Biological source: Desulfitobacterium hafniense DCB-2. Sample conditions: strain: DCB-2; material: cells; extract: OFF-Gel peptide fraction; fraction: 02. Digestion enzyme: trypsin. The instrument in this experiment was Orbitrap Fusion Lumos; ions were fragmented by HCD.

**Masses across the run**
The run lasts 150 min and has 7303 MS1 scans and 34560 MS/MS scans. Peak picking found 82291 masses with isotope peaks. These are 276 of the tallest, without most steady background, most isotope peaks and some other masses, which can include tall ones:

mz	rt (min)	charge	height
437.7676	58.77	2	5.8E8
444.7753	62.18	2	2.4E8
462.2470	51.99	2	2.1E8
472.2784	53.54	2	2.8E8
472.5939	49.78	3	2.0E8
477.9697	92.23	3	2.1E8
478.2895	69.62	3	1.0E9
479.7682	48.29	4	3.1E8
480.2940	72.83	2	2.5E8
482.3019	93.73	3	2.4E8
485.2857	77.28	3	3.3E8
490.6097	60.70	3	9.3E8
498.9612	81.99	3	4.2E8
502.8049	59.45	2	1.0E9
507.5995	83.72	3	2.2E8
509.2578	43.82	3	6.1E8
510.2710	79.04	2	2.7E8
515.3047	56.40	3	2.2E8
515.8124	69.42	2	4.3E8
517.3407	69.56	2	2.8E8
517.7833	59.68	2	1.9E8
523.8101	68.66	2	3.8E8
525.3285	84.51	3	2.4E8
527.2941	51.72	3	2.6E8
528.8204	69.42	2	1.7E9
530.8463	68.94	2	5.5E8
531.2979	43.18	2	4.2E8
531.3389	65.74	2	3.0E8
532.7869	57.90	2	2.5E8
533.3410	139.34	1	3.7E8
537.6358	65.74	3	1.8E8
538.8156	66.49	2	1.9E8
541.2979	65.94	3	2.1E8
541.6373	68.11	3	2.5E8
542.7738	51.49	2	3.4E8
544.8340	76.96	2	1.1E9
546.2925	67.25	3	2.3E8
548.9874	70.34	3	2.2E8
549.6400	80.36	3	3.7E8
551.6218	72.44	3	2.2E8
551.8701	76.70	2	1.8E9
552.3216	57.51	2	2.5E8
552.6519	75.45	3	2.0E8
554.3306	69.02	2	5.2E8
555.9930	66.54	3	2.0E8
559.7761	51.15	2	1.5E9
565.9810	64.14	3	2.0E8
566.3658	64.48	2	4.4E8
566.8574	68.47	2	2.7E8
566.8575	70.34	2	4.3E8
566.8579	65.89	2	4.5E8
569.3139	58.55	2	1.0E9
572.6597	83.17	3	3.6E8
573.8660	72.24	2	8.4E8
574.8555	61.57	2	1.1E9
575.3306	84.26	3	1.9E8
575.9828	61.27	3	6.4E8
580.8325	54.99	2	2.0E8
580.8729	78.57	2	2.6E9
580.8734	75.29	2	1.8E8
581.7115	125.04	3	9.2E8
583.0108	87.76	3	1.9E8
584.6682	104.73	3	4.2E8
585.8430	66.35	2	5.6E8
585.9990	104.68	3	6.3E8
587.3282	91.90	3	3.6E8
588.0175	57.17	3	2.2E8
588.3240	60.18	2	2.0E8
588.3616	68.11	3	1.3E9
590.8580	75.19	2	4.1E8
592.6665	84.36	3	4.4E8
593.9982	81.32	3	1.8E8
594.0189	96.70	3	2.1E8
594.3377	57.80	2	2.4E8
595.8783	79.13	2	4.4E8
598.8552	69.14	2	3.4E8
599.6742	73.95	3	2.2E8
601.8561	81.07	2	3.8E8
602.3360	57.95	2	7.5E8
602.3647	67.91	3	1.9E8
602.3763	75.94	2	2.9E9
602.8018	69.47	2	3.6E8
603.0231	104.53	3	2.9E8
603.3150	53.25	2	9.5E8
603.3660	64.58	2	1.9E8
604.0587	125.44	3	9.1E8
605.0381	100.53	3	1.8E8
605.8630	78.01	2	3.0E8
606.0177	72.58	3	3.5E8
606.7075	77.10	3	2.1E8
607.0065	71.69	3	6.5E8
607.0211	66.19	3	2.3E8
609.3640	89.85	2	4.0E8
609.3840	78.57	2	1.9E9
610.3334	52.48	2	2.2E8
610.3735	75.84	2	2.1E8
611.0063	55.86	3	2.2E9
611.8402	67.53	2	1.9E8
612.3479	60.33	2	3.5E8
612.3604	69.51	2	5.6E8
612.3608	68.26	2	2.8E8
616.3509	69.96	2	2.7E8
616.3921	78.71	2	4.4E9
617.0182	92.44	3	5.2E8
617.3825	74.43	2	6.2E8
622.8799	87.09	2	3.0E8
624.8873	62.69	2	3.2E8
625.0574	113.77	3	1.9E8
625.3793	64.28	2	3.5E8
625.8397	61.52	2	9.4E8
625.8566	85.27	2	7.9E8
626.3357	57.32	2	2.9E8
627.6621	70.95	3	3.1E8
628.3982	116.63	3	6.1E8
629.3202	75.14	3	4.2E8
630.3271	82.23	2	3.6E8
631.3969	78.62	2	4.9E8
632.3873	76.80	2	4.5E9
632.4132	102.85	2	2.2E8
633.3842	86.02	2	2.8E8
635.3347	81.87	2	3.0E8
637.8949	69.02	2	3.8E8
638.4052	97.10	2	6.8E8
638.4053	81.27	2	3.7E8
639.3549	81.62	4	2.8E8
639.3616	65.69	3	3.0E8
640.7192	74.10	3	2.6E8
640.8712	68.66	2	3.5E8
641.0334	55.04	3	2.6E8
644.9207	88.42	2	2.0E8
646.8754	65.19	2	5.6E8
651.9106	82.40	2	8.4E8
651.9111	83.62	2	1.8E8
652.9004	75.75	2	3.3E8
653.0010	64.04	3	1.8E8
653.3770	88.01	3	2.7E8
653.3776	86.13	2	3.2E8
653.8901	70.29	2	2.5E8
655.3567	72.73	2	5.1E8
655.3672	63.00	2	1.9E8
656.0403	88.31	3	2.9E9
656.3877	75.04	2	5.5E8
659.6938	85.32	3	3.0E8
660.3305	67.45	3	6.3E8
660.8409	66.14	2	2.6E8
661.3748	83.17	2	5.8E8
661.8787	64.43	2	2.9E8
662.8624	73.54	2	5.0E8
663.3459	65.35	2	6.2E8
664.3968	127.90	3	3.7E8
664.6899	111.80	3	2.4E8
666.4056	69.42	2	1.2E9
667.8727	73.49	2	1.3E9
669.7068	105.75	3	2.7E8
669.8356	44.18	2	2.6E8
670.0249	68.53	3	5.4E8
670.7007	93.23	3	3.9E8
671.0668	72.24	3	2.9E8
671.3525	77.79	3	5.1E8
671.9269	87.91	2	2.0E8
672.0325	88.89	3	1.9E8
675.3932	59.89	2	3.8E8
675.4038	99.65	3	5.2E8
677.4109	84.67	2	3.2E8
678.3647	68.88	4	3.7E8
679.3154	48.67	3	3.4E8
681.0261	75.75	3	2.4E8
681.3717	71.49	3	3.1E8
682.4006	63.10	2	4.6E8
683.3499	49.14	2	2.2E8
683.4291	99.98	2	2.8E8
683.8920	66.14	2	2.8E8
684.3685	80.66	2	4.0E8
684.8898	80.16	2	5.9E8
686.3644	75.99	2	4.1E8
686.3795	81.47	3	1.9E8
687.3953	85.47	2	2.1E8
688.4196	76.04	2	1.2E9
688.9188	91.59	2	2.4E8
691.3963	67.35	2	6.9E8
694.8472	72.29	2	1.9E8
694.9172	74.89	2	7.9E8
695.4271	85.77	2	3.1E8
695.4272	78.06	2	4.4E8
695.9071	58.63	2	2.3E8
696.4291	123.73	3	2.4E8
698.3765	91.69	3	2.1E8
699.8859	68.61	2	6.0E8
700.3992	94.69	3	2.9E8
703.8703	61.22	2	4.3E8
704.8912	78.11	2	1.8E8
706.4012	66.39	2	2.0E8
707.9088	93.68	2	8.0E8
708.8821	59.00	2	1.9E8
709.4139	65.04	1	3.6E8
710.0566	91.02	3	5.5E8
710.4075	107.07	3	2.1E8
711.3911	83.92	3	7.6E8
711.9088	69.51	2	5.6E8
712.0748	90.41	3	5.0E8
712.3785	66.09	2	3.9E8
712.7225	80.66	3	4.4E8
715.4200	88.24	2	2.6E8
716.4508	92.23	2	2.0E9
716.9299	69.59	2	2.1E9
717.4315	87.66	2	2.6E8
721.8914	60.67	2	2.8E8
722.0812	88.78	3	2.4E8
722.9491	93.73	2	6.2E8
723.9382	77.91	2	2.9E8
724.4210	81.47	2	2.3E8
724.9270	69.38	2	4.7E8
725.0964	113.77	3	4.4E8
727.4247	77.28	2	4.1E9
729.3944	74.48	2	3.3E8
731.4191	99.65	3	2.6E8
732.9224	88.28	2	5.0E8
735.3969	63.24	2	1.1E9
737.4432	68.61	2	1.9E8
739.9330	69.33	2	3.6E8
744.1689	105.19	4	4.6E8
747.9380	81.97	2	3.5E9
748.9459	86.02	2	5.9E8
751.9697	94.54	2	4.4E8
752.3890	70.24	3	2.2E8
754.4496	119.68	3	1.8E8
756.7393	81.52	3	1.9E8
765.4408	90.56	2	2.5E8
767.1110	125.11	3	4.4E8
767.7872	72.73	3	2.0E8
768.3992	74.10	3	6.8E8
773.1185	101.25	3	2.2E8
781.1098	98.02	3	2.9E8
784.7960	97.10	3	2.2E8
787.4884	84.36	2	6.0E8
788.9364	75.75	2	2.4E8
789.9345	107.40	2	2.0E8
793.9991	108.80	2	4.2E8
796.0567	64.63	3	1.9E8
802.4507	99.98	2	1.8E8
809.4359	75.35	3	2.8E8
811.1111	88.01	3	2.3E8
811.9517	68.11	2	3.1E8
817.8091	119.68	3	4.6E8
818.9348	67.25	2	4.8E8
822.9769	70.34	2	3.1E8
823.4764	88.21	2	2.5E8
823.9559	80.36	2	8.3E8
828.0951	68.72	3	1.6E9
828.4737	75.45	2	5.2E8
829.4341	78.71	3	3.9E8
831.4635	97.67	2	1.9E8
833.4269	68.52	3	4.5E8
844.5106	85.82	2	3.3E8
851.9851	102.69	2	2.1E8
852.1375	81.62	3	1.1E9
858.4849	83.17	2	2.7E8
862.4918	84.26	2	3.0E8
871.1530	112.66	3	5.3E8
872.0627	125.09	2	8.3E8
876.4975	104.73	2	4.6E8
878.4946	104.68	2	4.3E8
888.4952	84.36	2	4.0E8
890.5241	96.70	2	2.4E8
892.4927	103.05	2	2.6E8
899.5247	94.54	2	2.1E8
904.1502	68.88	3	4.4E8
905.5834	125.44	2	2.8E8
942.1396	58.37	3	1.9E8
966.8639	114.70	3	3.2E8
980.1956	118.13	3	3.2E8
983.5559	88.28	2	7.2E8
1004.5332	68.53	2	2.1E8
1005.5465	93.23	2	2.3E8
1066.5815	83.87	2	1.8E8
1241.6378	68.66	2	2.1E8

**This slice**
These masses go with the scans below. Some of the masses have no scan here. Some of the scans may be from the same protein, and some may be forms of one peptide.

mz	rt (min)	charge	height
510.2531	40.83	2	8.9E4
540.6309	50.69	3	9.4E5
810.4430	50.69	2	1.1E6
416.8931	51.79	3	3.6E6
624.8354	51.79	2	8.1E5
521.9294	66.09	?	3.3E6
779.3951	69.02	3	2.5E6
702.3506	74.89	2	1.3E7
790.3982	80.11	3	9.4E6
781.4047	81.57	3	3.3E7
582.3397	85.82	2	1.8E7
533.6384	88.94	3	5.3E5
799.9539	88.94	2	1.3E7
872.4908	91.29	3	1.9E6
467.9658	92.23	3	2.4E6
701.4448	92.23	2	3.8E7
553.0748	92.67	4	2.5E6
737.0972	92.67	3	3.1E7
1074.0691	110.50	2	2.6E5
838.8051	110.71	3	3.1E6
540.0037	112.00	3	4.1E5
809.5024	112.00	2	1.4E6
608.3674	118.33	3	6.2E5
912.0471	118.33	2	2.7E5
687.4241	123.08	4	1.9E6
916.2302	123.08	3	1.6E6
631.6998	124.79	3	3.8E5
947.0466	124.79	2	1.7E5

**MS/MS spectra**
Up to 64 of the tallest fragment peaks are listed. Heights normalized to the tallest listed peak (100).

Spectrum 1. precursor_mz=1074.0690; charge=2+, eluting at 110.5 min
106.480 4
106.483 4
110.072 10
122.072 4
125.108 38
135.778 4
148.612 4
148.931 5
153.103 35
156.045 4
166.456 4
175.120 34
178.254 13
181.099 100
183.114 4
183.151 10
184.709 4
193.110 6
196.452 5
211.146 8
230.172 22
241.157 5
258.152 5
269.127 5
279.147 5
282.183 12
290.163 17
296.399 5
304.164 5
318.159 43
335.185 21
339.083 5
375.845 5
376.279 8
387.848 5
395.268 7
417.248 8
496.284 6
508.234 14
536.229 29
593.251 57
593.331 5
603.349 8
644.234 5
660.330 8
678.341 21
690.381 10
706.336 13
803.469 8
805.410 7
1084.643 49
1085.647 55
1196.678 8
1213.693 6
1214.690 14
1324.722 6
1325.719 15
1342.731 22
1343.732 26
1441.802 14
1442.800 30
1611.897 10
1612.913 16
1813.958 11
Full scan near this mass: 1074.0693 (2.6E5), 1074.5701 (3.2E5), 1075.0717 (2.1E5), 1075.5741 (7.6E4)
Peaks accounted for: no assignments
Peptide call: no confident match

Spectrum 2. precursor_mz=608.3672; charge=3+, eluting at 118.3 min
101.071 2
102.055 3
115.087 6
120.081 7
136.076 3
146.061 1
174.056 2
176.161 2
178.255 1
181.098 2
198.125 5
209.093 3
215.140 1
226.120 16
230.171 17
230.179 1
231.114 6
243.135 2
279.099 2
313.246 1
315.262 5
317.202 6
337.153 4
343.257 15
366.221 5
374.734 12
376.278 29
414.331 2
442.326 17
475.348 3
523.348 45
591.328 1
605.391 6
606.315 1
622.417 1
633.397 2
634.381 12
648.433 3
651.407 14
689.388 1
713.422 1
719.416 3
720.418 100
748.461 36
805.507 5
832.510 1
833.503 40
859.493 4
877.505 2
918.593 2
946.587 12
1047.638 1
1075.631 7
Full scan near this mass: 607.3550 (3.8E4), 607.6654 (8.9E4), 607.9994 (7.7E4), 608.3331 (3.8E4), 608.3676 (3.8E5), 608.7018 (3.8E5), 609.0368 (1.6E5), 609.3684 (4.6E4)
Peaks accounted for:
- b4, 720.418
- y2, 523.348
- b5, 833.503
- y4, 748.461
- y1, 376.278
- b2, 442.326
- cleaved tag, 230.171
- internal PQ, 226.120
- b1, 343.257
- y3, 651.407
- y4 2+, 374.734
- b6, 946.587
- y3-NH3, 634.381
- b7, 1075.631
- immonium F, 120.081
- b3, 605.391
- internal PQ-CO, 198.125
- a5, 805.507
- y4-NH3 2+, 366.221
- a1, 315.262
- y5-H2O, 859.493
- immonium E, 102.055
- immonium Y, 136.076
- internal LE, 243.135
- internal YD, 279.099
- y5, 877.505
- a2, 414.331
- a6, 918.593
- y3-H2O, 633.397
- immonium Q, 101.071
- a7, 1047.638
- internal LE-CO, 215.140
Peptide call: [+229.1629]-LVYDILEPQFK[+229.1629] 0.99
From: DUF2812 domain-containing protein (Dhaf_1679, B8FPR1)

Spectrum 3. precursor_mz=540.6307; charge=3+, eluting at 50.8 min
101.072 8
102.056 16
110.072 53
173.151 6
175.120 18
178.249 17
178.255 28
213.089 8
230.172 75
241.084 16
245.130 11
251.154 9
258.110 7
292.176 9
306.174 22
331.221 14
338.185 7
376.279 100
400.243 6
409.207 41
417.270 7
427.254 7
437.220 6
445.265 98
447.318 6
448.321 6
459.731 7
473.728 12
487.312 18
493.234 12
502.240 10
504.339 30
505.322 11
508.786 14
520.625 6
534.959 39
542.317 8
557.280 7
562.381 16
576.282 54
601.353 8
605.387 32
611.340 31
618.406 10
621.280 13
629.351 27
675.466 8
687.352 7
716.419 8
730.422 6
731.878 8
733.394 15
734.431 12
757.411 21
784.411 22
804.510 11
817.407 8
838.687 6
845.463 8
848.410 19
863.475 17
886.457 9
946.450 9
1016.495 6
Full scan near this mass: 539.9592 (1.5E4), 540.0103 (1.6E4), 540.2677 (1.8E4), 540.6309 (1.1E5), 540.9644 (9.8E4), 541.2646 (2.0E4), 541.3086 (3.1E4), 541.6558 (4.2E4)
Peaks accounted for:
- y1, 376.279
- b2, 445.265
- cleaved tag, 230.172
- precursor-NH3 3+, 534.959
- y3, 605.387
- b4-H2O, 611.340
- y2, 504.339
- b4, 629.351
- b5, 757.411
- y2-NH3, 487.312
- y5, 863.475
- immonium E, 102.056
- b1, 331.221
- y4, 734.431
- b6, 886.457
- immonium Q, 101.072
- y4-H2O, 716.419
- y5-H2O, 845.463
- a4, 601.353
- b3, 542.317
- a2, 417.270
- b2-H2O, 427.254
- internal QE, 258.110
Peptide call: [+229.1629]-TNPSQEETQK[+229.1629] 0.99
From: Cobalamin B12-binding domain protein (Dhaf_1835, B8FQI7)

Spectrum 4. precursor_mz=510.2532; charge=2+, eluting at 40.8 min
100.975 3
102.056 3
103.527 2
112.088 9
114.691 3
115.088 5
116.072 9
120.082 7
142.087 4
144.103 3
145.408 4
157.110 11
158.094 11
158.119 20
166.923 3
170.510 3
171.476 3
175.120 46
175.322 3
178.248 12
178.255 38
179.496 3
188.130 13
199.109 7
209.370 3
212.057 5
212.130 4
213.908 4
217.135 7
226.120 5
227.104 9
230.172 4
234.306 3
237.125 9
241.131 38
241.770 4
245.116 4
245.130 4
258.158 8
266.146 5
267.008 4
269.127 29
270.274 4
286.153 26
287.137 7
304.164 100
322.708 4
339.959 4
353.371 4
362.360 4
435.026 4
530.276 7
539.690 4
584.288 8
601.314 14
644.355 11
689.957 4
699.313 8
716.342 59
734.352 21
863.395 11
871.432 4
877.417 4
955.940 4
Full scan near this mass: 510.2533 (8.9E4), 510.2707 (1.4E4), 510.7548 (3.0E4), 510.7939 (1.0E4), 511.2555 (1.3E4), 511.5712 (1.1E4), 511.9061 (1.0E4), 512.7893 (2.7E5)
Peaks accounted for:
- y2, 304.164
- b6, 716.342
- y1, 175.120
- b2-NH3, 269.127
- b2, 286.153
- y6, 734.352
- b5, 601.314
- y1-H2O, 157.110
- y7, 863.395
- y1-NH3, 158.094
- internal EP, 227.104
- immonium R-NH3, 112.088
- b6-NH3, 699.313
- a2, 258.158
- b5-NH3, 584.288
- immonium F, 120.082
- y2-NH3, 287.137
- internal EP-CO, 199.109
- b4, 530.276
- internal PF-CO, 217.135
- internal PF, 245.130
- immonium E, 102.056
Peptide call: REPFADER 0.99
From: dTDP-4-dehydrorhamnose 3,5-epimerase (Dhaf_4171, B8FTT7)

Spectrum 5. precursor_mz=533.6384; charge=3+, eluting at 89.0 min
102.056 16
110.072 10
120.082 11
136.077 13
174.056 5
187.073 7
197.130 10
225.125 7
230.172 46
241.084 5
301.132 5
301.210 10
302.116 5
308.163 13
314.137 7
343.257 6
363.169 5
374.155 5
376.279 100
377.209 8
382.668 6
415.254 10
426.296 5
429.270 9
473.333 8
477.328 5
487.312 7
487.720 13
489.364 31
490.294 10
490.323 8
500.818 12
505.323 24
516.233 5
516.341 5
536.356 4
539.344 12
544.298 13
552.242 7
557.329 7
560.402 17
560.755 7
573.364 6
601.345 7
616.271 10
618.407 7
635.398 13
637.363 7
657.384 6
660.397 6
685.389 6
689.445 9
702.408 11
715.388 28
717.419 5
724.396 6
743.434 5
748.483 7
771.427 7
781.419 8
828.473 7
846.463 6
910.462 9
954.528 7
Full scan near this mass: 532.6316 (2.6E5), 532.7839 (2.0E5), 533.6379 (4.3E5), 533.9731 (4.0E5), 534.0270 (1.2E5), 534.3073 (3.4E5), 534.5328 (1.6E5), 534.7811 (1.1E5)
Peaks accounted for:
- y1, 376.279
- cleaved tag, 230.172
- y2, 489.364
- y3, 560.402
- immonium E, 102.056
- immonium F, 120.082
- b2, 490.294
- b6, 910.462
- y4, 689.445
- b5, 781.419
- b1, 377.209
- b3, 637.363
- b6-CH4SO, 846.463
- b3-CH4SO, 573.364
- b4, 724.396
- b4-CH4SO, 660.397
- b5-CH4SO, 717.419
- b2-CH4SO, 426.296
Peptide call: [+229.1629]-M[+15.9949]LFSGEEALK[+229.1629] 0.99
From: ABC transporter related (Dhaf_1560, B8FP85)

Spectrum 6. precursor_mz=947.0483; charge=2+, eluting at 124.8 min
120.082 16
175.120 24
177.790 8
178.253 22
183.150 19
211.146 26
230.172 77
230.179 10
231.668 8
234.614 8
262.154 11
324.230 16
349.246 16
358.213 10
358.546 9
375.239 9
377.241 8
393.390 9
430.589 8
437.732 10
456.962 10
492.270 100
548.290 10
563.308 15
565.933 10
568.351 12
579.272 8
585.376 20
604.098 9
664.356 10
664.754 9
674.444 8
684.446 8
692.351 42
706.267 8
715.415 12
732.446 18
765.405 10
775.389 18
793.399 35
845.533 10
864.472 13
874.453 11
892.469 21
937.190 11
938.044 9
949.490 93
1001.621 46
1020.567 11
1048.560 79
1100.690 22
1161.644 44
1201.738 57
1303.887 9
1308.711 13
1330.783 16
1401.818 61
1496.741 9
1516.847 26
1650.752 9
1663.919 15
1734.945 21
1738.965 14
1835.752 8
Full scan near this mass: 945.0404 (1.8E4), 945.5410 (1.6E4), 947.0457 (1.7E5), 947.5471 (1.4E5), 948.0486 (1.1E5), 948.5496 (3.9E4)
Peaks accounted for:
- b2, 492.270
- b7, 949.490
- b8, 1048.560
- cleaved tag, 230.172
- y13, 1401.818
- y11, 1201.738
- y9, 1001.621
- b9, 1161.644
- b4, 692.351
- b5, 793.399
- y14, 1516.847
- internal PI, 211.146
- y1, 175.120
- y10, 1100.690
- b6, 892.469
- y5, 585.376
- internal PI-CO, 183.150
- b5-H2O, 775.389
- y6, 732.446
- internal PIL, 324.230
- immonium F, 120.082
- a1, 349.246
- y12, 1330.783
- b3, 563.308
- a6, 864.472
- b10, 1308.711
- y5-NH3, 568.351
- y6-NH3, 715.415
- a8, 1020.567
- y2, 262.154
- b6-H2O, 874.453
- a4, 664.356
- y3-NH3, 358.213
- a5, 765.405
- y7, 845.533
- precursor-H2O 2+, 938.044
- y3, 375.239
- b1, 377.241
Peptide call: [+229.1629]-FDAETVGVIFPILSR 0.99
From: Coenzyme F420:L-glutamate ligase-like domain-containing protein (Dhaf_4913, B8G0H1)

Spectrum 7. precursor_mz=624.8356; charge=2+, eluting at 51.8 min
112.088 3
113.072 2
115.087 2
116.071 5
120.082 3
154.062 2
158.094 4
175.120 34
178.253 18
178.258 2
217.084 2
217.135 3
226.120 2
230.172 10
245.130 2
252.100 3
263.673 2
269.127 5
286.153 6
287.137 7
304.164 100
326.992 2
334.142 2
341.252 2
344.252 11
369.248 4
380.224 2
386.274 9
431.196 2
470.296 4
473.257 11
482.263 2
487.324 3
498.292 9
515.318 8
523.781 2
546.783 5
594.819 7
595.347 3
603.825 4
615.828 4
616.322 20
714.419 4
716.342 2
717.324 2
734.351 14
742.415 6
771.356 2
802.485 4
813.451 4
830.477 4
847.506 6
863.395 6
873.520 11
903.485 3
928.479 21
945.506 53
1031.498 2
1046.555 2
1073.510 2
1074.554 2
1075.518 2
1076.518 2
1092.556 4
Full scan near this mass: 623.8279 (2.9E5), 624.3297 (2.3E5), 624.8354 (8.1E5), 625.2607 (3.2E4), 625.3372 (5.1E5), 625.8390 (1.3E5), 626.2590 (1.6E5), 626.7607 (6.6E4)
Compared with scan 4, this peptide measures about 229.16 Da heavier. Shared peaks include that scan's y1, y2, y6 and y7. Moved by the same mass: that scan's b2 to 515.318, b5 to 830.477, b6 to 945.506.
Peaks accounted for:
- y2, 304.164
- b6, 945.506
- y1, 175.120
- b6-NH3, 928.479
- precursor-NH3 2+, 616.322
- y6, 734.351
- b6 2+, 473.257
- cleaved tag, 230.172
- b2-NH3, 498.292
- b1, 386.274
- b2, 515.318
- y2-NH3, 287.137
- y7, 863.395
- y2-H2O, 286.153
- b4-NH3, 742.415
- y1-NH3, 158.094
- b5-NH3, 813.451
- a5, 802.485
- b5, 830.477
- precursor-H2O 2+, 615.828
- a2, 487.324
- immonium F, 120.082
- immonium R-NH3, 112.088
- internal PF-CO, 217.135
- b3-NH3, 595.347
- b4 2+, 380.224
- a7, 1046.555
- internal PF, 245.130
- internal PFAD, 431.196
- b7, 1074.554
- y6-H2O, 716.342
- y6-NH3, 717.324
- internal FAD, 334.142
Peptide call: [+229.1629]-REPFADER 0.99
From: dTDP-4-dehydrorhamnose 3,5-epimerase (Dhaf_4171, B8FTT7)

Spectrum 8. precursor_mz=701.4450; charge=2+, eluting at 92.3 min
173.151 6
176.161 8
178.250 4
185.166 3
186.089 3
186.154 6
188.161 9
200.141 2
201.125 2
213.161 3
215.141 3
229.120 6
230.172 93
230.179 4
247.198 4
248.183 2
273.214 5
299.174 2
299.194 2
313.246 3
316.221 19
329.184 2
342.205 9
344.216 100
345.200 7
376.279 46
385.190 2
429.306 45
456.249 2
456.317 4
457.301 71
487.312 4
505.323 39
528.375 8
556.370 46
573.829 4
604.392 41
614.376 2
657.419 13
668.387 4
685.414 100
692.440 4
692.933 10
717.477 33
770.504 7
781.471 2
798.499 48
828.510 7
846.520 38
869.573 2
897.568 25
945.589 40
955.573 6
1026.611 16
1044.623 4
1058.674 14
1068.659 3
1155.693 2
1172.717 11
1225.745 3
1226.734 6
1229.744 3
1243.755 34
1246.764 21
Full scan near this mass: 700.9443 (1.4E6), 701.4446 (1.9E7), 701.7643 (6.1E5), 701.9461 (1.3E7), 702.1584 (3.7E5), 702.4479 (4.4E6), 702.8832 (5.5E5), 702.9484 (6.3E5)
Peaks accounted for:
- b4, 685.414
- b1, 344.216
- cleaved tag, 230.172
- b2, 457.301
- b5, 798.499
- y1, 376.279
- b3, 556.370
- a2, 429.306
- y3, 604.392
- y6, 945.589
- y2, 505.323
- y5, 846.520
- y4, 717.477
- b6, 897.568
- a1, 316.221
- b7, 1026.611
- y7, 1058.674
- a4, 657.419
- precursor-NH3 2+, 692.933
- internal IVE, 342.205
- a3, 528.375
- a5, 770.504
- y5-H2O, 828.510
- internal VE, 229.120
- y2-H2O, 487.312
- precursor-H2O 2+, 692.440
- b4-NH3, 668.387
- internal IV, 213.161
- internal IV-CO, 185.166
- a6, 869.573
- b5-NH3, 781.471
- internal VE-CO, 201.125
Peptide call: [+229.1629]-NIVEIVEK[+229.1629] 0.99
From: Endonuclease MutS2 (mutS2, B8G0M9)

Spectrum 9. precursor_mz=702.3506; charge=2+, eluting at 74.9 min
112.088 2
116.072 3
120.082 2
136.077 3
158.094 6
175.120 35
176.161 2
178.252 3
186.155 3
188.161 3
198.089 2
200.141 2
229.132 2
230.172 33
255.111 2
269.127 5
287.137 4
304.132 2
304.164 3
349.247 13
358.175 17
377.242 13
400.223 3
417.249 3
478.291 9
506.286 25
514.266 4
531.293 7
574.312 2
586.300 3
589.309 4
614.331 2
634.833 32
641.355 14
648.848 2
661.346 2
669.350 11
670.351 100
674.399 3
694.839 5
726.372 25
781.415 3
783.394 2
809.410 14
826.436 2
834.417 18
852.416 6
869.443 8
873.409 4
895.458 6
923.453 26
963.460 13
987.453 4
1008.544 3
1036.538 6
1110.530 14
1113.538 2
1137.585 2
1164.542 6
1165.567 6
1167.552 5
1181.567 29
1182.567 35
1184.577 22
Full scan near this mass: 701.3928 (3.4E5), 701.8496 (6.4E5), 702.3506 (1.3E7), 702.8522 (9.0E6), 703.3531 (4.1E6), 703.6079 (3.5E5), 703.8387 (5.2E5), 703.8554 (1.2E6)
Peaks accounted for:
- precursor-CH4SO 2+, 670.351
- y1, 175.120
- cleaved tag, 230.172
- b6-CH4SO, 923.453
- b2, 506.286
- b4, 726.372
- y7-CH4SO, 834.417
- a3, 641.355
- b5-CH4SO, 809.410
- y8-CH4SO, 963.460
- b1, 377.242
- a1, 349.247
- b3, 669.350
- a2, 478.291
- y4, 531.293
- y1-NH3, 158.094
- b7-CH4SO, 1036.538
- y4-NH3, 514.266
- b6, 987.453
- y2-NH3, 287.137
- b5, 873.409
- immonium Y, 136.077
- y2, 304.164
- y3, 417.249
- y3-NH3, 400.223
- immonium R-NH3, 112.088
- y5-CH4SO, 614.331
- immonium F, 120.082
Peptide call: [+229.1629]-FEYGM[+15.9949]NLER 0.99
From: tetrahydrofolate synthase (Dhaf_4360, B8FVG3)

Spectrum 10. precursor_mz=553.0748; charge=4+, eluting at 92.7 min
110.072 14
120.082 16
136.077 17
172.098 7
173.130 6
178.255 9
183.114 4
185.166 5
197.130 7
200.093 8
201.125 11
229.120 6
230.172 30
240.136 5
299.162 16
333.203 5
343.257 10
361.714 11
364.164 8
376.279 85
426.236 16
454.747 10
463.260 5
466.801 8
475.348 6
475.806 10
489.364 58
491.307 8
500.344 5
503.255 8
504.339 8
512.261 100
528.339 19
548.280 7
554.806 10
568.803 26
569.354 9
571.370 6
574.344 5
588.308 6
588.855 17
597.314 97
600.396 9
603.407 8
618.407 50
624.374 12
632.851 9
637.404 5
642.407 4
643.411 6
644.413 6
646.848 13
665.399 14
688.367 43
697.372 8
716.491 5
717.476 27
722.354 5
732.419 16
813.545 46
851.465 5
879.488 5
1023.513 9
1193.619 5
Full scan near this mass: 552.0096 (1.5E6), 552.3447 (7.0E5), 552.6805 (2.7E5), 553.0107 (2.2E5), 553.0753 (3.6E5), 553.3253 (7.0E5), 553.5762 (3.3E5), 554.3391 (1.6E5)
Peaks accounted for:
- b8 2+, 512.261
- b10 2+, 597.314
- y1, 376.279
- y2, 489.364
- y3, 618.407
- b12-H2O 2+, 688.367
- cleaved tag, 230.172
- y4, 717.476
- b9 2+, 568.803
- b3, 528.339
- b6 2+, 426.236
- b4, 665.399
- immonium H, 110.072
- b11 2+, 646.848
- internal VT, 201.125
- b5 2+, 361.714
- b1, 343.257
- b7 2+, 454.747
- b8, 1023.513
- y3-H2O, 600.396
- b8-H2O 2+, 503.255
- b12 2+, 697.372
- b10-H2O 2+, 588.308
- internal DL, 229.120
- internal VT-CO, 173.130
- b10, 1193.619
- a4, 637.404
- a3, 500.344
- b6, 851.465
- b4 2+, 333.203
- internal VT-H2O, 183.114
Peptide call: [+229.1629]-LGQHGEGDLGVTVVELK[+229.1629] 0.99
From: Endonuclease MutS2 (mutS2, B8G0M9)

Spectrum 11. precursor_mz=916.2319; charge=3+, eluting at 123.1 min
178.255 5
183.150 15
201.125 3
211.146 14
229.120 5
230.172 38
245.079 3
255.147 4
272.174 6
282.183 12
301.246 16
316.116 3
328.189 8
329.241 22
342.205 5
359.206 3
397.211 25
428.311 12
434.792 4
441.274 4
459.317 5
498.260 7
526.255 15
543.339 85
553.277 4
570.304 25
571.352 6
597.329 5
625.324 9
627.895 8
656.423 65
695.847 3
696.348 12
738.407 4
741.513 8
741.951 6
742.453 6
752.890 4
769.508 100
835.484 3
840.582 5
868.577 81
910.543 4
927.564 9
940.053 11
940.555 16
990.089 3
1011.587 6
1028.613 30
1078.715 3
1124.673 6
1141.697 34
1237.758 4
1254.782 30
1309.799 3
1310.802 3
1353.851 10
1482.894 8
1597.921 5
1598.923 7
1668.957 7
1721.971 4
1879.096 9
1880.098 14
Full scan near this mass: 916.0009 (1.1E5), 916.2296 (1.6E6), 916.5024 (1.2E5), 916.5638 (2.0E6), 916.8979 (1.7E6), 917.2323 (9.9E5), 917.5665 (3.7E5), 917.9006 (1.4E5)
Peaks accounted for:
- b5, 769.508
- b3, 543.339
- b6, 868.577
- b4, 656.423
- cleaved tag, 230.172
- y8, 1141.697
- y9, 1254.782
- y7, 1028.613
- internal PLAD, 397.211
- y5, 570.304
- b1, 329.241
- a1, 301.246
- y15 2+ isotope, 940.555
- internal PLADE, 526.255
- internal PL-CO, 183.150
- y15 isotope, 1880.098
- internal PL, 211.146
- b2, 428.311
- internal PLA, 282.183
- y15 2+, 940.053
- y10, 1353.851
- internal PLADEV, 625.324
- y6, 927.564
- y15, 1879.096
- internal VDI, 328.189
- y11, 1482.894
- a5, 741.513
- y9 2+, 627.895
- y13, 1668.957
- y12 isotope, 1598.923
- y7-NH3, 1011.587
- y2, 272.174
- y8-NH3, 1124.673
- y11 2+ isotope, 742.453
- y8 2+, 571.352
- y11 2+, 741.951
- y12, 1597.921
- internal DI, 229.120
- internal TK[+229.1629], 459.317
- a6, 840.582
- internal DIL, 342.205
- y2-NH3, 255.147
- y9-NH3, 1237.758
- internal VDIL, 441.274
- y5-NH3, 553.277
- internal DI-CO, 201.125
- b8, 1078.715
- y3, 359.206
- internal DE, 245.079
- internal ADE, 316.116
Peptide call: [+229.1629]-VVDILVPLADEVIITK[+229.1629]PNSPR 0.99
From: tetrahydrofolate synthase (Dhaf_4360, B8FVG3)

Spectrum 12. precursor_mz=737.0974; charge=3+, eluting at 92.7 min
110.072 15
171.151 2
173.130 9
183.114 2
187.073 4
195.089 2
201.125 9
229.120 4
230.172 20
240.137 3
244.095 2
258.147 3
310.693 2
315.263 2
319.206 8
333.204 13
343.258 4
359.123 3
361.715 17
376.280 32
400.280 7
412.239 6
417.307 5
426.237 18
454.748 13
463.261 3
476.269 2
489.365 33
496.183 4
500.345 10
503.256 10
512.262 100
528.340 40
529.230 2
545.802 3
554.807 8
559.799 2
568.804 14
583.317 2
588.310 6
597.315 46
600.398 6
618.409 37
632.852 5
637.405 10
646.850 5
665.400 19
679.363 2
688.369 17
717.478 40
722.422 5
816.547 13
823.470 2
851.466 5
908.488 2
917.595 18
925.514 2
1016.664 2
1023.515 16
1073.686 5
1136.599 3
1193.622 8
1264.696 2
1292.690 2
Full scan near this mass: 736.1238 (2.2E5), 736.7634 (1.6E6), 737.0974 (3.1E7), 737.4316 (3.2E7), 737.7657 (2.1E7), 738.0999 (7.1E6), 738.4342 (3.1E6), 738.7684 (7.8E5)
Same neutral mass as scan 10, at another charge and at about the same time. The peaks in common include scan 10's b9 2+, b10, b10 2+, b11 2+, y1, y2, y3 and y4.
Peaks accounted for:
- b8 2+, 512.262
- b10 2+, 597.315
- y4, 717.478
- b3, 528.340
- y3, 618.409
- y2, 489.365
- y1, 376.280
- cleaved tag, 230.172
- b4, 665.400
- y6, 917.595
- b6 2+, 426.237
- b5 2+, 361.715
- b12-H2O 2+, 688.369
- b8, 1023.515
- immonium H, 110.072
- b9 2+, 568.804
- b4 2+, 333.204
- y5, 816.547
- b7 2+, 454.748
- a3, 500.345
- b8-H2O 2+, 503.256
- a4, 637.405
- internal VT, 201.125
- internal VT-CO, 173.130
- b10, 1193.622
- b2, 400.280
- y3-H2O, 600.398
- b10-H2O 2+, 588.310
- b5, 722.422
- b6, 851.466
- b11 2+, 646.850
- y8, 1073.686
- internal DL, 229.120
- b1, 343.258
- internal GE, 187.073
- internal GEGD, 359.123
- internal GVT-H2O, 240.137
- b9, 1136.599
- internal GVT, 258.147
- a6, 823.470
- b7, 908.488
- internal GEG, 244.095
- a11, 1264.696
- y16-NH3 2+, 925.514
- a1, 315.263
- internal VT-H2O, 183.114
- b9-H2O 2+, 559.799
- y7, 1016.664
- b11, 1292.690
- internal HG, 195.089
Peptide call: [+229.1629]-LGQHGEGDLGVTVVELK[+229.1629] 0.99
From: Endonuclease MutS2 (mutS2, B8G0M9)

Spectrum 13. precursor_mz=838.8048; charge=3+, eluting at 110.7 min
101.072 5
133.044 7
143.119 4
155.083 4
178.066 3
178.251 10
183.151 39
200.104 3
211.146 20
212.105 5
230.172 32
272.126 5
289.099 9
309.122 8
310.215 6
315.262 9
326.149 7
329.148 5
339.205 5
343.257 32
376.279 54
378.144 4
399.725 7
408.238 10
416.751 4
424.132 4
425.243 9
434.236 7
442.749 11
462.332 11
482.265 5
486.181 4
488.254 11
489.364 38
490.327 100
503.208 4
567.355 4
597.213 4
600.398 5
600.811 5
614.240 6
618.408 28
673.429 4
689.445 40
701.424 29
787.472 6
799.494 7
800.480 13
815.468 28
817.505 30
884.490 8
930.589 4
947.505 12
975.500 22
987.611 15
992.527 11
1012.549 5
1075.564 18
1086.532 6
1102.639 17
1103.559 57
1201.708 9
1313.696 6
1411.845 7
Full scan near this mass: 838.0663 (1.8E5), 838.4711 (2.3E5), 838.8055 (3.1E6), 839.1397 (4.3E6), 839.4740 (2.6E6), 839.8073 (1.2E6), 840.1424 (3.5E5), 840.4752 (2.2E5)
Peaks accounted for:
- b2, 490.327
- b7, 1103.559
- y1, 376.279
- y4, 689.445
- internal PI-CO, 183.151
- y2, 489.364
- cleaved tag, 230.172
- b1, 343.257
- y5, 817.505
- b4, 701.424
- y3, 618.408
- b5, 815.468
- b6, 975.500
- internal PI, 211.146
- a7, 1075.564
- y8, 1102.639
- y7, 987.611
- y5-NH3, 800.480
- a6, 947.505
- a2, 462.332
- a1, 315.262
- y9, 1201.708
- internal PIVD, 425.243
- internal C[+57.0215]Q, 289.099
- y5-H2O, 799.494
- y11, 1411.845
- internal PNN, 326.149
- immonium C(cam), 133.044
- b7-NH3, 1086.532
- a5, 787.472
- internal PNNC[+57.0215]Q, 614.240
- internal PIV, 310.215
- b9, 1313.696
- internal QPI, 339.205
- y3-H2O, 600.398
- internal VDG, 272.126
- internal QAE, 329.148
- immonium Q, 101.072
- internal PN, 212.105
- internal PIVDG, 482.265
- y6, 930.589
- internal PNNC[+57.0215], 486.181
- a4, 673.429
- internal QA, 200.104
Peptide call: [+229.1629]-LFPNNC[+57.0215]QPIVDGIQAEIK[+229.1629] 0.99
From: Coenzyme F420:L-glutamate ligase-like domain-containing protein (Dhaf_4913, B8G0H1)

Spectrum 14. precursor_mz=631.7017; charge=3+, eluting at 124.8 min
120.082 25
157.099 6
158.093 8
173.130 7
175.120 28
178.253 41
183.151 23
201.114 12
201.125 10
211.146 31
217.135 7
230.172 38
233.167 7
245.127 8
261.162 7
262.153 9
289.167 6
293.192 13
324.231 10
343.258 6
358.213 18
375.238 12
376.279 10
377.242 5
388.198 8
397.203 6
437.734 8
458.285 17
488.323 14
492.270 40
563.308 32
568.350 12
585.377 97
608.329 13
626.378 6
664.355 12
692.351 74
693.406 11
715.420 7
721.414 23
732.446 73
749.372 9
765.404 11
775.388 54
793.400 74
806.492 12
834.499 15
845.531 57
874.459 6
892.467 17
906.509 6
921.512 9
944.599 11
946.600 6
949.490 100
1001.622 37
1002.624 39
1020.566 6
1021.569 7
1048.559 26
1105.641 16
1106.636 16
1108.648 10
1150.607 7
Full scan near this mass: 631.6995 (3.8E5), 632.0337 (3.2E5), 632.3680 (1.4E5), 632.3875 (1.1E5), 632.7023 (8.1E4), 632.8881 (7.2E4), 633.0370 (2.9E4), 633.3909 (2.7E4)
The same neutral mass as scan 6, at another charge and at about the same time. Shared peaks include scan 6's b8, y1, y2, y3, y5, y6, y7 and y9.
Peaks accounted for:
- b7, 949.490
- y5, 585.377
- b4, 692.351
- b5, 793.400
- y6, 732.446
- y7, 845.531
- b5-H2O, 775.388
- b2, 492.270
- y9 isotope, 1002.624
- cleaved tag, 230.172
- y9, 1001.622
- b3, 563.308
- internal PI, 211.146
- y1, 175.120
- b8, 1048.559
- immonium F, 120.082
- internal PI-CO, 183.151
- y3-NH3, 358.213
- b6, 892.467
- y4, 488.323
- y5 2+, 293.192
- y3, 375.238
- a4, 664.355
- y5-NH3, 568.350
- y8, 944.599
- a5, 765.404
- internal PIL, 324.231
- internal TV, 201.125
- y2, 262.153
- y1-NH3, 158.093
- y2-NH3, 245.127
- internal IF, 261.162
- a8 isotope, 1021.569
- y6-NH3, 715.420
- internal IF-CO, 233.167
- internal TV-CO, 173.130
- a8, 1020.566
- b6-H2O, 874.459
- internal VG, 157.099
- b1, 377.242
Peptide call: [+229.1629]-FDAETVGVIFPILSR 0.99
From: Coenzyme F420:L-glutamate ligase-like domain-containing protein (Dhaf_4913, B8G0H1)

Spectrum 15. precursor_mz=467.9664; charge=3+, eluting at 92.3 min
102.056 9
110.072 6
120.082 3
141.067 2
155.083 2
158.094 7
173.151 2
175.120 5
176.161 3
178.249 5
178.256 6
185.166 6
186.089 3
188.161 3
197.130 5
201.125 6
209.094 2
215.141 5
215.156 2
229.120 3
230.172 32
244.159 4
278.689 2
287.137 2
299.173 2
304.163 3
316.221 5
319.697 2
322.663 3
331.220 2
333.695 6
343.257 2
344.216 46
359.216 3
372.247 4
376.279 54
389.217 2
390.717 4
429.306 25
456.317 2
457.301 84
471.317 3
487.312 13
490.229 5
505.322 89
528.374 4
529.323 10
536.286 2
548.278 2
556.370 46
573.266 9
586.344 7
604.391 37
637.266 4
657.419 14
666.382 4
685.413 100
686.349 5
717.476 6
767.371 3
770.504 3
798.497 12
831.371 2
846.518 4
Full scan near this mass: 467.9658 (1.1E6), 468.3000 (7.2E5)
The same neutral mass as scan 8, at another charge and at about the same time. Recurring here: scan 8's b3, b4, b5, y1, y2, y3, y4 and y5.
Peaks accounted for:
- b4, 685.413
- y2, 505.322
- b2, 457.301
- y1, 376.279
- b3, 556.370
- b1, 344.216
- y3, 604.391
- cleaved tag, 230.172
- a2, 429.306
- a4, 657.419
- y2-H2O, 487.312
- b5, 798.497
- immonium E, 102.056
- y4, 717.476
- internal VE-CO, 201.125
- a1, 316.221
- a3, 528.374
- y2-H2O 2+, 244.159
- y5, 846.518
- a5, 770.504
- internal VE, 229.120
Peptide call: [+229.1629]-NIVEIVEK[+229.1629] 0.99
From: Endonuclease MutS2 (mutS2, B8G0M9)

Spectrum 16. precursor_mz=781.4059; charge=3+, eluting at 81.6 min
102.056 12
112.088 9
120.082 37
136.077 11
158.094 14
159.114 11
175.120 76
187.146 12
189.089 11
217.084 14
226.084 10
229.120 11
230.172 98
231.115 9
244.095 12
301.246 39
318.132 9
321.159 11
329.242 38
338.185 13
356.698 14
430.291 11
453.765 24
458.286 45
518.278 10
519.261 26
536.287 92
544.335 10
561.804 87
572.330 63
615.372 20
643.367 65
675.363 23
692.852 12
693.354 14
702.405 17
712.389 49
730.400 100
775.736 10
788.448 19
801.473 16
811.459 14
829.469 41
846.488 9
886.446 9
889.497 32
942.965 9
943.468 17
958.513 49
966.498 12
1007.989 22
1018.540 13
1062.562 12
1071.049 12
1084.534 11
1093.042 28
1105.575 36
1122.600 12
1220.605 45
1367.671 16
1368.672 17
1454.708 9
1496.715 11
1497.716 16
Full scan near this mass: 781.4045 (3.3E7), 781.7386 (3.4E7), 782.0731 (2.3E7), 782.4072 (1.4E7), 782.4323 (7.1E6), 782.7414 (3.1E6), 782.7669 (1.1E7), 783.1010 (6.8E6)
Peaks accounted for:
- b5, 730.400
- cleaved tag, 230.172
- y4, 536.287
- y9 2+, 561.804
- y1, 175.120
- b4, 643.367
- b3, 572.330
- b5-H2O, 712.389
- b7, 958.513
- b2, 458.286
- b9, 1220.605
- b6, 829.469
- a1, 301.246
- b1, 329.242
- immonium F, 120.082
- b8, 1105.575
- y7-NH3, 889.497
- y4-NH3, 519.261
- y7 2+, 453.765
- y5-NH3, 675.363
- a4, 615.372
- y6-NH3, 788.448
- y11-NH3 isotope, 1368.672
- a5, 702.405
- y16 2+ isotope, 943.468
- y11-NH3, 1367.671
- a6, 801.473
- y12-NH3 isotope, 1497.716
- y11 2+ isotope, 693.354
- y1-NH3, 158.094
- b6-H2O, 811.459
- internal SE, 217.084
- y2, 338.185
- y8-NH3, 1018.540
- y9, 1122.600
- y11 2+, 692.852
- internal EN, 244.095
- immonium E, 102.056
- y12-NH3, 1496.715
- y2-NH3, 321.159
- immonium Y, 136.077
- internal VE, 229.120
- internal SE-CO, 189.089
- a2, 430.291
- a3, 544.335
- internal EN-H2O, 226.084
- y4-H2O, 518.278
- precursor-NH3 3+, 775.736
- y16 2+, 942.965
- immonium R-NH3, 112.088
- internal SET, 318.132
Peptide call: [+229.1629]-VENASVEFDSETLRPTYR 0.99
From: Endonuclease MutS2 (mutS2, B8G0M9)

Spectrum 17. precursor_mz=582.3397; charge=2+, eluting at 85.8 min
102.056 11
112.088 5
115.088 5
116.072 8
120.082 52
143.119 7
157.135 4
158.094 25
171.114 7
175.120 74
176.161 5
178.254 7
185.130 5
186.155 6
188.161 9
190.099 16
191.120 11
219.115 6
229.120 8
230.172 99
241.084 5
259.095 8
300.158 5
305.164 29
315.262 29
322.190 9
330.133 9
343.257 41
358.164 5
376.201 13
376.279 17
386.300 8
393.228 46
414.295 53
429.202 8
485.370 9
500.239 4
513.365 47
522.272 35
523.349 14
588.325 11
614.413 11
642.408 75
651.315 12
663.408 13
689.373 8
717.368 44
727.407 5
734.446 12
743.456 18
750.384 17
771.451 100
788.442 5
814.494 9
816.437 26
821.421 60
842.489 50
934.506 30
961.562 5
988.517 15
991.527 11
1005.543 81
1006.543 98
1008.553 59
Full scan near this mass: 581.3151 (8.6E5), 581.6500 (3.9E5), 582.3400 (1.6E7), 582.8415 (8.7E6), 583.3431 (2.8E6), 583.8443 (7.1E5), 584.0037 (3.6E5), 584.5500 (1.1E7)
Peaks accounted for:
- b5, 771.451
- cleaved tag, 230.172
- b4, 642.408
- y1, 175.120
- y7, 821.421
- b2, 414.295
- immonium F, 120.082
- b6, 842.489
- b3, 513.365
- y3, 393.228
- b1, 343.257
- y4, 522.272
- y2-NH3, 305.164
- a1, 315.262
- y1-NH3, 158.094
- a5, 743.456
- y6, 750.384
- y3-NH3, 376.201
- y5, 651.315
- a4, 614.413
- immonium E, 102.056
- internal AF-CO, 191.120
- internal EEA, 330.133
- a6, 814.494
- y2, 322.190
- a3, 485.370
- internal EE, 259.095
- internal VE, 229.120
- a2, 386.300
- internal AVEE, 429.202
- internal AV-CO, 143.119
- internal AV, 171.114
- internal AF, 219.115
- internal EE-H2O, 241.084
- immonium R-NH3, 112.088
- internal VEE, 358.164
- internal AVE, 300.158
Peptide call: [+229.1629]-LAVEEAFR 0.99
From: tetrahydrofolate synthase (Dhaf_4360, B8FVG3)

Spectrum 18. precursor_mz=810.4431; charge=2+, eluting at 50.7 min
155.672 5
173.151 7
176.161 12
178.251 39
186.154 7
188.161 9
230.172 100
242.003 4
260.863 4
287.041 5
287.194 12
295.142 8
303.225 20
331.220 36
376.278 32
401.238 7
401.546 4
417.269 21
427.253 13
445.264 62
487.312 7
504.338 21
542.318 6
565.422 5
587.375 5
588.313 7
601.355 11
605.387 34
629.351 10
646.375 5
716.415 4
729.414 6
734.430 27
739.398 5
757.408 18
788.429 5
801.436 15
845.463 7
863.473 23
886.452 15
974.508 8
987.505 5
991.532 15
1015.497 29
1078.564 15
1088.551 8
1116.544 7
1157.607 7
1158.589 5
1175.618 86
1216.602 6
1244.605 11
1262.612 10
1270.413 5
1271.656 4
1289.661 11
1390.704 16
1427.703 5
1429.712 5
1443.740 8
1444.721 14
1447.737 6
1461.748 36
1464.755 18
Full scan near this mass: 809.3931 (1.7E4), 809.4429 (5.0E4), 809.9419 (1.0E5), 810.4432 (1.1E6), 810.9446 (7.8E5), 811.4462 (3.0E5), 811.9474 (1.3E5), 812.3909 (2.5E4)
The same neutral mass as scan 3, in a different charge state and at about the same time. Recurring here: scan 3's b4, b5, b6, y1, y2, y3, y4 and y5.
Peaks accounted for:
- cleaved tag, 230.172
- y8, 1175.618
- b2, 445.264
- b1, 331.220
- y3, 605.387
- y1, 376.278
- b7, 1015.497
- y4, 734.430
- y5, 863.473
- a2, 417.269
- y2, 504.338
- a1, 303.225
- b5, 757.408
- y6, 991.532
- y7, 1078.564
- b6, 886.452
- precursor-H2O 2+, 801.436
- b2-H2O, 427.253
- a4, 601.355
- y9, 1289.661
- b9, 1244.605
- b4, 629.351
- y6-NH3, 974.508
- a8, 1088.551
- y8-H2O, 1157.607
- y2-NH3, 487.312
- y5-H2O, 845.463
- y8 2+, 588.313
- b8, 1116.544
- b3, 542.318
- a5, 729.414
- a9, 1216.602
- a7, 987.505
- y3-H2O, 587.375
- y8-NH3, 1158.589
- b5-H2O, 739.398
- y9-H2O, 1271.656
- y4-H2O, 716.415
Peptide call: [+229.1629]-TNPSQEETQK[+229.1629] 0.99
From: Cobalamin B12-binding domain protein (Dhaf_1835, B8FQI7)

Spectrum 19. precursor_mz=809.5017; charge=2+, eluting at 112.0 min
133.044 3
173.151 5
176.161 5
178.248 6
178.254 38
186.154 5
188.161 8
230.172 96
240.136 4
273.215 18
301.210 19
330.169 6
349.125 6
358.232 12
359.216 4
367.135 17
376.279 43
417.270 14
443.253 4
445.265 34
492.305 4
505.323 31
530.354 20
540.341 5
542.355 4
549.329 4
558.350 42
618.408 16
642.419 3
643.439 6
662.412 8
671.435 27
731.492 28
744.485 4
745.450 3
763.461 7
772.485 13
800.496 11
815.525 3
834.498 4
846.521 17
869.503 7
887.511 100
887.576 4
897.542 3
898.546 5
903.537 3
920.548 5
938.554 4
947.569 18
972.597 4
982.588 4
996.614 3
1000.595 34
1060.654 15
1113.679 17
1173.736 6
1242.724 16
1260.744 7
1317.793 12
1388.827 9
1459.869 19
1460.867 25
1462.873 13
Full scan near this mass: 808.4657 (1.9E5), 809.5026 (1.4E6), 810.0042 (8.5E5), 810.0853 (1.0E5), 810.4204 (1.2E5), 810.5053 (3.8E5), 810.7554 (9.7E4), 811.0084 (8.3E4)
Peaks accounted for:
- b7, 887.511
- cleaved tag, 230.172
- y1, 376.279
- b4, 558.350
- b8, 1000.595
- b3, 445.265
- y2, 505.323
- y4, 731.492
- b5, 671.435
- a4, 530.354
- b1, 301.210
- a1, 273.215
- y6, 947.569
- b9, 1113.679
- y5, 846.521
- b10, 1242.724
- y3, 618.408
- y7, 1060.654
- a3, 417.270
- b6, 772.485
- y10, 1317.793
- b2, 358.232
- precursor-H2O 2+, 800.496
- b7-H2O, 869.503
- a5, 643.439
- internal LTD, 330.169
- y8, 1173.736
- b4-H2O, 540.341
- internal LLTD, 443.253
- b8-H2O, 982.588
- a6, 744.485
- a8, 972.597
Peptide call: [+229.1629]-AGSLLTDIIEK[+229.1629] 0.99
From: Cobalamin B12-binding domain protein (Dhaf_1835, B8FQI7)

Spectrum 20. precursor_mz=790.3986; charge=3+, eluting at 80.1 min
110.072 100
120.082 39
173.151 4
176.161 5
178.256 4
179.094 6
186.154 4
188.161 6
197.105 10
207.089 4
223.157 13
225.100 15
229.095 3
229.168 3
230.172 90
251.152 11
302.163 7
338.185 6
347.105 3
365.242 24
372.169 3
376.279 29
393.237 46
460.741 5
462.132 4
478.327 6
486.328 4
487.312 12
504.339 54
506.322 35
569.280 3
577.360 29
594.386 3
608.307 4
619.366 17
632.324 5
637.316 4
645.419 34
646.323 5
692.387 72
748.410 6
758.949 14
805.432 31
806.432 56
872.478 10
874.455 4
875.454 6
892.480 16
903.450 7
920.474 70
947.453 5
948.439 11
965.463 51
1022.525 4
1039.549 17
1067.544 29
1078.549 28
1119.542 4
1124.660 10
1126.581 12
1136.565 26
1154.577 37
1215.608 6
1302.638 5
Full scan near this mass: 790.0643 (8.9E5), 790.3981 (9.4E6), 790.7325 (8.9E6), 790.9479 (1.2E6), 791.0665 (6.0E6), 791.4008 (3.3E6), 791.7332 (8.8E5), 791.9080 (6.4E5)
Peaks accounted for:
- immonium H, 110.072
- cleaved tag, 230.172
- b4, 692.387
- b6, 920.474
- b5, 806.432
- y2, 504.339
- y6, 965.463
- b1, 393.237
- immonium F, 120.082
- b8, 1154.577
- b2, 506.322
- y5, 805.432
- y1, 376.279
- b3, 577.360
- b7, 1067.544
- y7, 1078.549
- b8-H2O, 1136.565
- a1, 365.242
- a7, 1039.549
- y3, 619.366
- a6, 892.480
- internal SH, 225.100
- internal HL-CO, 223.157
- y2-NH3, 487.312
- a8, 1126.581
- internal HL, 251.152
- y6-NH3, 948.439
- internal SH-CO, 197.105
- b6-NH3, 903.450
- y4, 748.410
- a2, 478.327
- y8, 1215.608
- internal SHL, 338.185
- y9, 1302.638
- y6-H2O, 947.453
- b9 2+, 646.323
- b9-H2O 2+, 637.316
- internal SH-H2O, 207.089
- y2-H2O, 486.328
- y8 2+, 608.307
- internal C[+57.0215]GED, 462.132
- internal FSH, 372.169
- internal NN, 229.095
- internal C[+57.0215]GE, 347.105
Peptide call: [+229.1629]-YLADNNFSHLC[+57.0215]GEDQK[+229.1629] 0.99
From: Coenzyme F420:L-glutamate ligase-like domain-containing protein (Dhaf_4913, B8G0H1)

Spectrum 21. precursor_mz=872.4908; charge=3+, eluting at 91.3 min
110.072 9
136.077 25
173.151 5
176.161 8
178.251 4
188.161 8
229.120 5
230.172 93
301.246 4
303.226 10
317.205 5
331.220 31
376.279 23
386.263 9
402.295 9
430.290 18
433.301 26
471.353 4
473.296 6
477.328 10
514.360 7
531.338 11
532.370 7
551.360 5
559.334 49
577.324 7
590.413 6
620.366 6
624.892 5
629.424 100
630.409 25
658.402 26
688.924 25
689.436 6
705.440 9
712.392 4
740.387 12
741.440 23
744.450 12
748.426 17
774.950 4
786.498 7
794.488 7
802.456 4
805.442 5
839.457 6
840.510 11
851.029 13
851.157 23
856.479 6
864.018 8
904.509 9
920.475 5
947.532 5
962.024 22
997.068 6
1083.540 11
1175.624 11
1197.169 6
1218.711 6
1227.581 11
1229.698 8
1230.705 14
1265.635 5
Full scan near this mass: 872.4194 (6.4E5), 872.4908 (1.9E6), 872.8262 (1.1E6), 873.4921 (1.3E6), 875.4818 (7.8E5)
Peaks accounted for:
- y4, 629.424
- cleaved tag, 230.172
- b3, 559.334
- b1, 331.220
- y2, 433.301
- b4, 658.402
- a4, 630.409
- immonium Y, 136.077
- y9 2+, 688.924
- y1, 376.279
- precursor-CH4SO 3+, 851.157
- b5-CH4SO, 741.440
- b2, 430.290
- y5, 744.450
- a3, 531.338
- b6-CH4SO, 840.510
- b9-CH4SO, 1175.624
- a1, 303.226
- a2, 402.295
- b6, 904.509
- y3, 532.370
- y3-H2O, 514.360
- y12 2+, 856.479
- internal FK[+229.1629]D, 620.366
- internal K[+229.1629]D, 473.296
- y7 2+, 624.892
- b5, 805.442
- internal VE, 229.120
- y6 2+, 551.360
- y11 2+, 774.950
Peptide call: [+229.1629]-TVEVM[+15.9949]VYGDGAFK[+229.1629]DPVGK[+229.1629] 0.99
From: Coenzyme F420:L-glutamate ligase-like domain-containing protein (Dhaf_4913, B8G0H1)

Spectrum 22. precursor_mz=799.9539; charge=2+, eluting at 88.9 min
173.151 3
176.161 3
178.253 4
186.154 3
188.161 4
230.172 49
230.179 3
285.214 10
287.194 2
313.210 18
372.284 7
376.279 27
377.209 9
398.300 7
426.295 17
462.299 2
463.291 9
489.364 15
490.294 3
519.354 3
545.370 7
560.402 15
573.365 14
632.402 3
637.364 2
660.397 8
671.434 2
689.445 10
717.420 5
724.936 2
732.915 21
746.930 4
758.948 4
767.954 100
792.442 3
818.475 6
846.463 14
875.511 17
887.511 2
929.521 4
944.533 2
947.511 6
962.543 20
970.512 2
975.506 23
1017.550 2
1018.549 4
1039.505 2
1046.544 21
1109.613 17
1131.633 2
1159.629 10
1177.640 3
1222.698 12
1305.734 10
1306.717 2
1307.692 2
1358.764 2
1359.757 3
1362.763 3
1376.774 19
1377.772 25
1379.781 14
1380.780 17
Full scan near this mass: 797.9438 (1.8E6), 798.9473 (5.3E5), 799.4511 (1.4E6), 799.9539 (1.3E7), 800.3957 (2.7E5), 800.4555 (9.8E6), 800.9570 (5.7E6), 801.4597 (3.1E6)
The same neutral mass as scan 5, in a different charge state and at about the same time. Recurring here: that scan's b1, b2, b3, y1, y2, y3 and y4.
Peaks accounted for:
- precursor-CH4SO 2+, 767.954
- cleaved tag, 230.172
- y1, 376.279
- b7-CH4SO, 975.506
- b8-CH4SO, 1046.544
- y7, 962.543
- y6, 875.511
- b2-CH4SO, 426.295
- y8, 1109.613
- y3, 560.402
- y2, 489.364
- b3-CH4SO, 573.365
- b6-CH4SO, 846.463
- y9, 1222.698
- b9-CH4SO, 1159.629
- y4, 689.445
- b1, 377.209
- b4-CH4SO, 660.397
- b5-CH4SO, 717.420
- b2, 490.294
- y4-H2O, 671.434
- y7-H2O, 944.533
- b7, 1039.505
- b3, 637.364
- a2, 462.299
Peptide call: [+229.1629]-M[+15.9949]LFSGEEALK[+229.1629] 0.99
From: ABC transporter related (Dhaf_1560, B8FP85)

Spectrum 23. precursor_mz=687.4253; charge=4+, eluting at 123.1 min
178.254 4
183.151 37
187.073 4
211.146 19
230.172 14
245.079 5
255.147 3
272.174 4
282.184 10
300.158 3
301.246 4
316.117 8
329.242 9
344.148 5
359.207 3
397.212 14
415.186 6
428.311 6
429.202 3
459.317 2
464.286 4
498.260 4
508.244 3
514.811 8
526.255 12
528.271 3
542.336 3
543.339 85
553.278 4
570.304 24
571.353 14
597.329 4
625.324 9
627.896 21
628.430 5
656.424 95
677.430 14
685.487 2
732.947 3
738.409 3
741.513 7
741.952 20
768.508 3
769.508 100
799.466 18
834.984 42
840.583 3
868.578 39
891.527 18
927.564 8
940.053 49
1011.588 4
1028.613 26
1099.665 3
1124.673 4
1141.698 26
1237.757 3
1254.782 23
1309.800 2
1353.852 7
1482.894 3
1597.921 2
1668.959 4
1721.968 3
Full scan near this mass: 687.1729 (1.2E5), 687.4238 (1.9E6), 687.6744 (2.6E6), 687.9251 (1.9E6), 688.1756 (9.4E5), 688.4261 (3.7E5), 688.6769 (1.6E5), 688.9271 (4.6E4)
Same neutral mass as scan 11, at another charge and at about the same time. Recurring here: scan 11's y9, y9 2+, y10, y11, y11 2+, y12, y13 and y15 2+.
Peaks accounted for:
- b5, 769.508
- b4, 656.424
- b3, 543.339
- y15 2+, 940.053
- y13 2+, 834.984
- b6, 868.578
- internal PL-CO, 183.151
- y8, 1141.698
- y7, 1028.613
- y5, 570.304
- y9, 1254.782
- y9 2+, 627.896
- y11 2+, 741.952
- internal PL, 211.146
- y12 2+, 799.466
- y14 2+, 891.527
- y10 2+, 677.430
- cleaved tag, 230.172
- y8 2+, 571.353
- internal PLAD, 397.212
- internal PLADE, 526.255
- internal PLA, 282.184
- b1, 329.242
- internal PLADEV, 625.324
- y7 2+, 514.811
- internal ADE, 316.117
- y6, 927.564
- a5, 741.513
- y10, 1353.852
- b2, 428.311
- internal ADEV, 415.186
- internal DE, 245.079
- internal DEV, 344.148
- a4, 628.430
- a1, 301.246
- y8-NH3, 1124.673
- y2, 272.174
- y6 2+, 464.286
- internal AD, 187.073
- y5-NH3, 553.278
- y7-NH3, 1011.588
- y13, 1668.959
- y11-H2O 2+, 732.947
- internal LAD, 300.158
- a6, 840.583
- y11, 1482.894
- y2-NH3, 255.147
- internal LADE, 429.202
- y3, 359.207
- y9-NH3, 1237.757
- internal IITK[+229.1629], 685.487
- internal TK[+229.1629], 459.317
- y12, 1597.921
Peptide call: [+229.1629]-VVDILVPLADEVIITK[+229.1629]PNSPR 0.99
From: tetrahydrofolate synthase (Dhaf_4360, B8FVG3)

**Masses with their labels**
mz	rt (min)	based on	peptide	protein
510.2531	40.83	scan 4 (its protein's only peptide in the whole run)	REPFADER	dTDP-4-dehydrorhamnose 3,5-epimerase (B8FTT7) (rests on one peptide)
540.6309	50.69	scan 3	[+229.1629]-TNPSQEETQK[+229.1629]	Cobalamin B12-binding domain protein (B8FQI7)
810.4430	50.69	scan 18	[+229.1629]-TNPSQEETQK[+229.1629]	Cobalamin B12-binding domain protein (B8FQI7)
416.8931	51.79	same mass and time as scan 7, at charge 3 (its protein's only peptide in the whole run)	[+229.1629]-REPFADER	dTDP-4-dehydrorhamnose 3,5-epimerase (B8FTT7) (rests on one peptide)
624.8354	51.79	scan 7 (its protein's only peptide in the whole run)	[+229.1629]-REPFADER	dTDP-4-dehydrorhamnose 3,5-epimerase (B8FTT7) (rests on one peptide)
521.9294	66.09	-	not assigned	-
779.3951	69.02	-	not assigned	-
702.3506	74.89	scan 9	[+229.1629]-FEYGM[+15.9949]NLER	tetrahydrofolate synthase (B8FVG3)
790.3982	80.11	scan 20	[+229.1629]-YLADNNFSHLC[+57.0215]GEDQK[+229.1629]	Coenzyme F420:L-glutamate ligase-like domain-containing protein (B8G0H1)
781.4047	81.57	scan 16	[+229.1629]-VENASVEFDSETLRPTYR	mutS2
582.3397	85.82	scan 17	[+229.1629]-LAVEEAFR	tetrahydrofolate synthase (B8FVG3)
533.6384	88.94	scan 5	[+229.1629]-M[+15.9949]LFSGEEALK[+229.1629]	ABC transporter related (B8FP85)
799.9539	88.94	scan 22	[+229.1629]-M[+15.9949]LFSGEEALK[+229.1629]	ABC transporter related (B8FP85)
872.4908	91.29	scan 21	[+229.1629]-TVEVM[+15.9949]VYGDGAFK[+229.1629]DPVGK[+229.1629]	Coenzyme F420:L-glutamate ligase-like domain-containing protein (B8G0H1)
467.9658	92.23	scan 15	[+229.1629]-NIVEIVEK[+229.1629]	mutS2
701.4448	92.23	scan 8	[+229.1629]-NIVEIVEK[+229.1629]	mutS2
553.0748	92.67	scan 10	[+229.1629]-LGQHGEGDLGVTVVELK[+229.1629]	mutS2
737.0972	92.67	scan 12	[+229.1629]-LGQHGEGDLGVTVVELK[+229.1629]	mutS2
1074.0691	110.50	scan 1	not assigned	-
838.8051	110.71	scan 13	[+229.1629]-LFPNNC[+57.0215]QPIVDGIQAEIK[+229.1629]	Coenzyme F420:L-glutamate ligase-like domain-containing protein (B8G0H1)
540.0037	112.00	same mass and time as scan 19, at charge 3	[+229.1629]-AGSLLTDIIEK[+229.1629]	Cobalamin B12-binding domain protein (B8FQI7)
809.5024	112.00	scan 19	[+229.1629]-AGSLLTDIIEK[+229.1629]	Cobalamin B12-binding domain protein (B8FQI7)
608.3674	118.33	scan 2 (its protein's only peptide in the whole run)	[+229.1629]-LVYDILEPQFK[+229.1629]	DUF2812 domain-containing protein (B8FPR1) (rests on one peptide)
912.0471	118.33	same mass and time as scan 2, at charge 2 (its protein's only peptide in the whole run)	[+229.1629]-LVYDILEPQFK[+229.1629]	DUF2812 domain-containing protein (B8FPR1) (rests on one peptide)
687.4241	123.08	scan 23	[+229.1629]-VVDILVPLADEVIITK[+229.1629]PNSPR	tetrahydrofolate synthase (B8FVG3)
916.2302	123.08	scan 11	[+229.1629]-VVDILVPLADEVIITK[+229.1629]PNSPR	tetrahydrofolate synthase (B8FVG3)
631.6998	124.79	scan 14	[+229.1629]-FDAETVGVIFPILSR	Coenzyme F420:L-glutamate ligase-like domain-containing protein (B8G0H1)
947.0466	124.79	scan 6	[+229.1629]-FDAETVGVIFPILSR	Coenzyme F420:L-glutamate ligase-like domain-containing protein (B8G0H1)

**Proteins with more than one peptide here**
- Scans 3, 18 and 19: 2 peptides of Cobalamin B12-binding domain protein (Dhaf_1835, B8FQI7). These scans cover residues 29-38 and 67-77 of its 212 residues.
- Scans 6, 13, 14, 20 and 21: 4 peptides of Coenzyme F420:L-glutamate ligase-like domain-containing protein (Dhaf_4913, B8G0H1). These scans cover residues 76-90, 252-269, 275-292 and 320-335 of its 396 residues.
- Scans 8, 10, 12, 15 and 16: 3 peptides of Endonuclease MutS2 (mutS2, B8G0M9). These scans cover residues 396-403, 461-478 and 773-789 of its 789 residues.
- Scans 9, 11, 17 and 23: 3 peptides of tetrahydrofolate synthase (Dhaf_4360, B8FVG3). These scans cover residues 301-309, 375-395 and 421-428 of its 459 residues.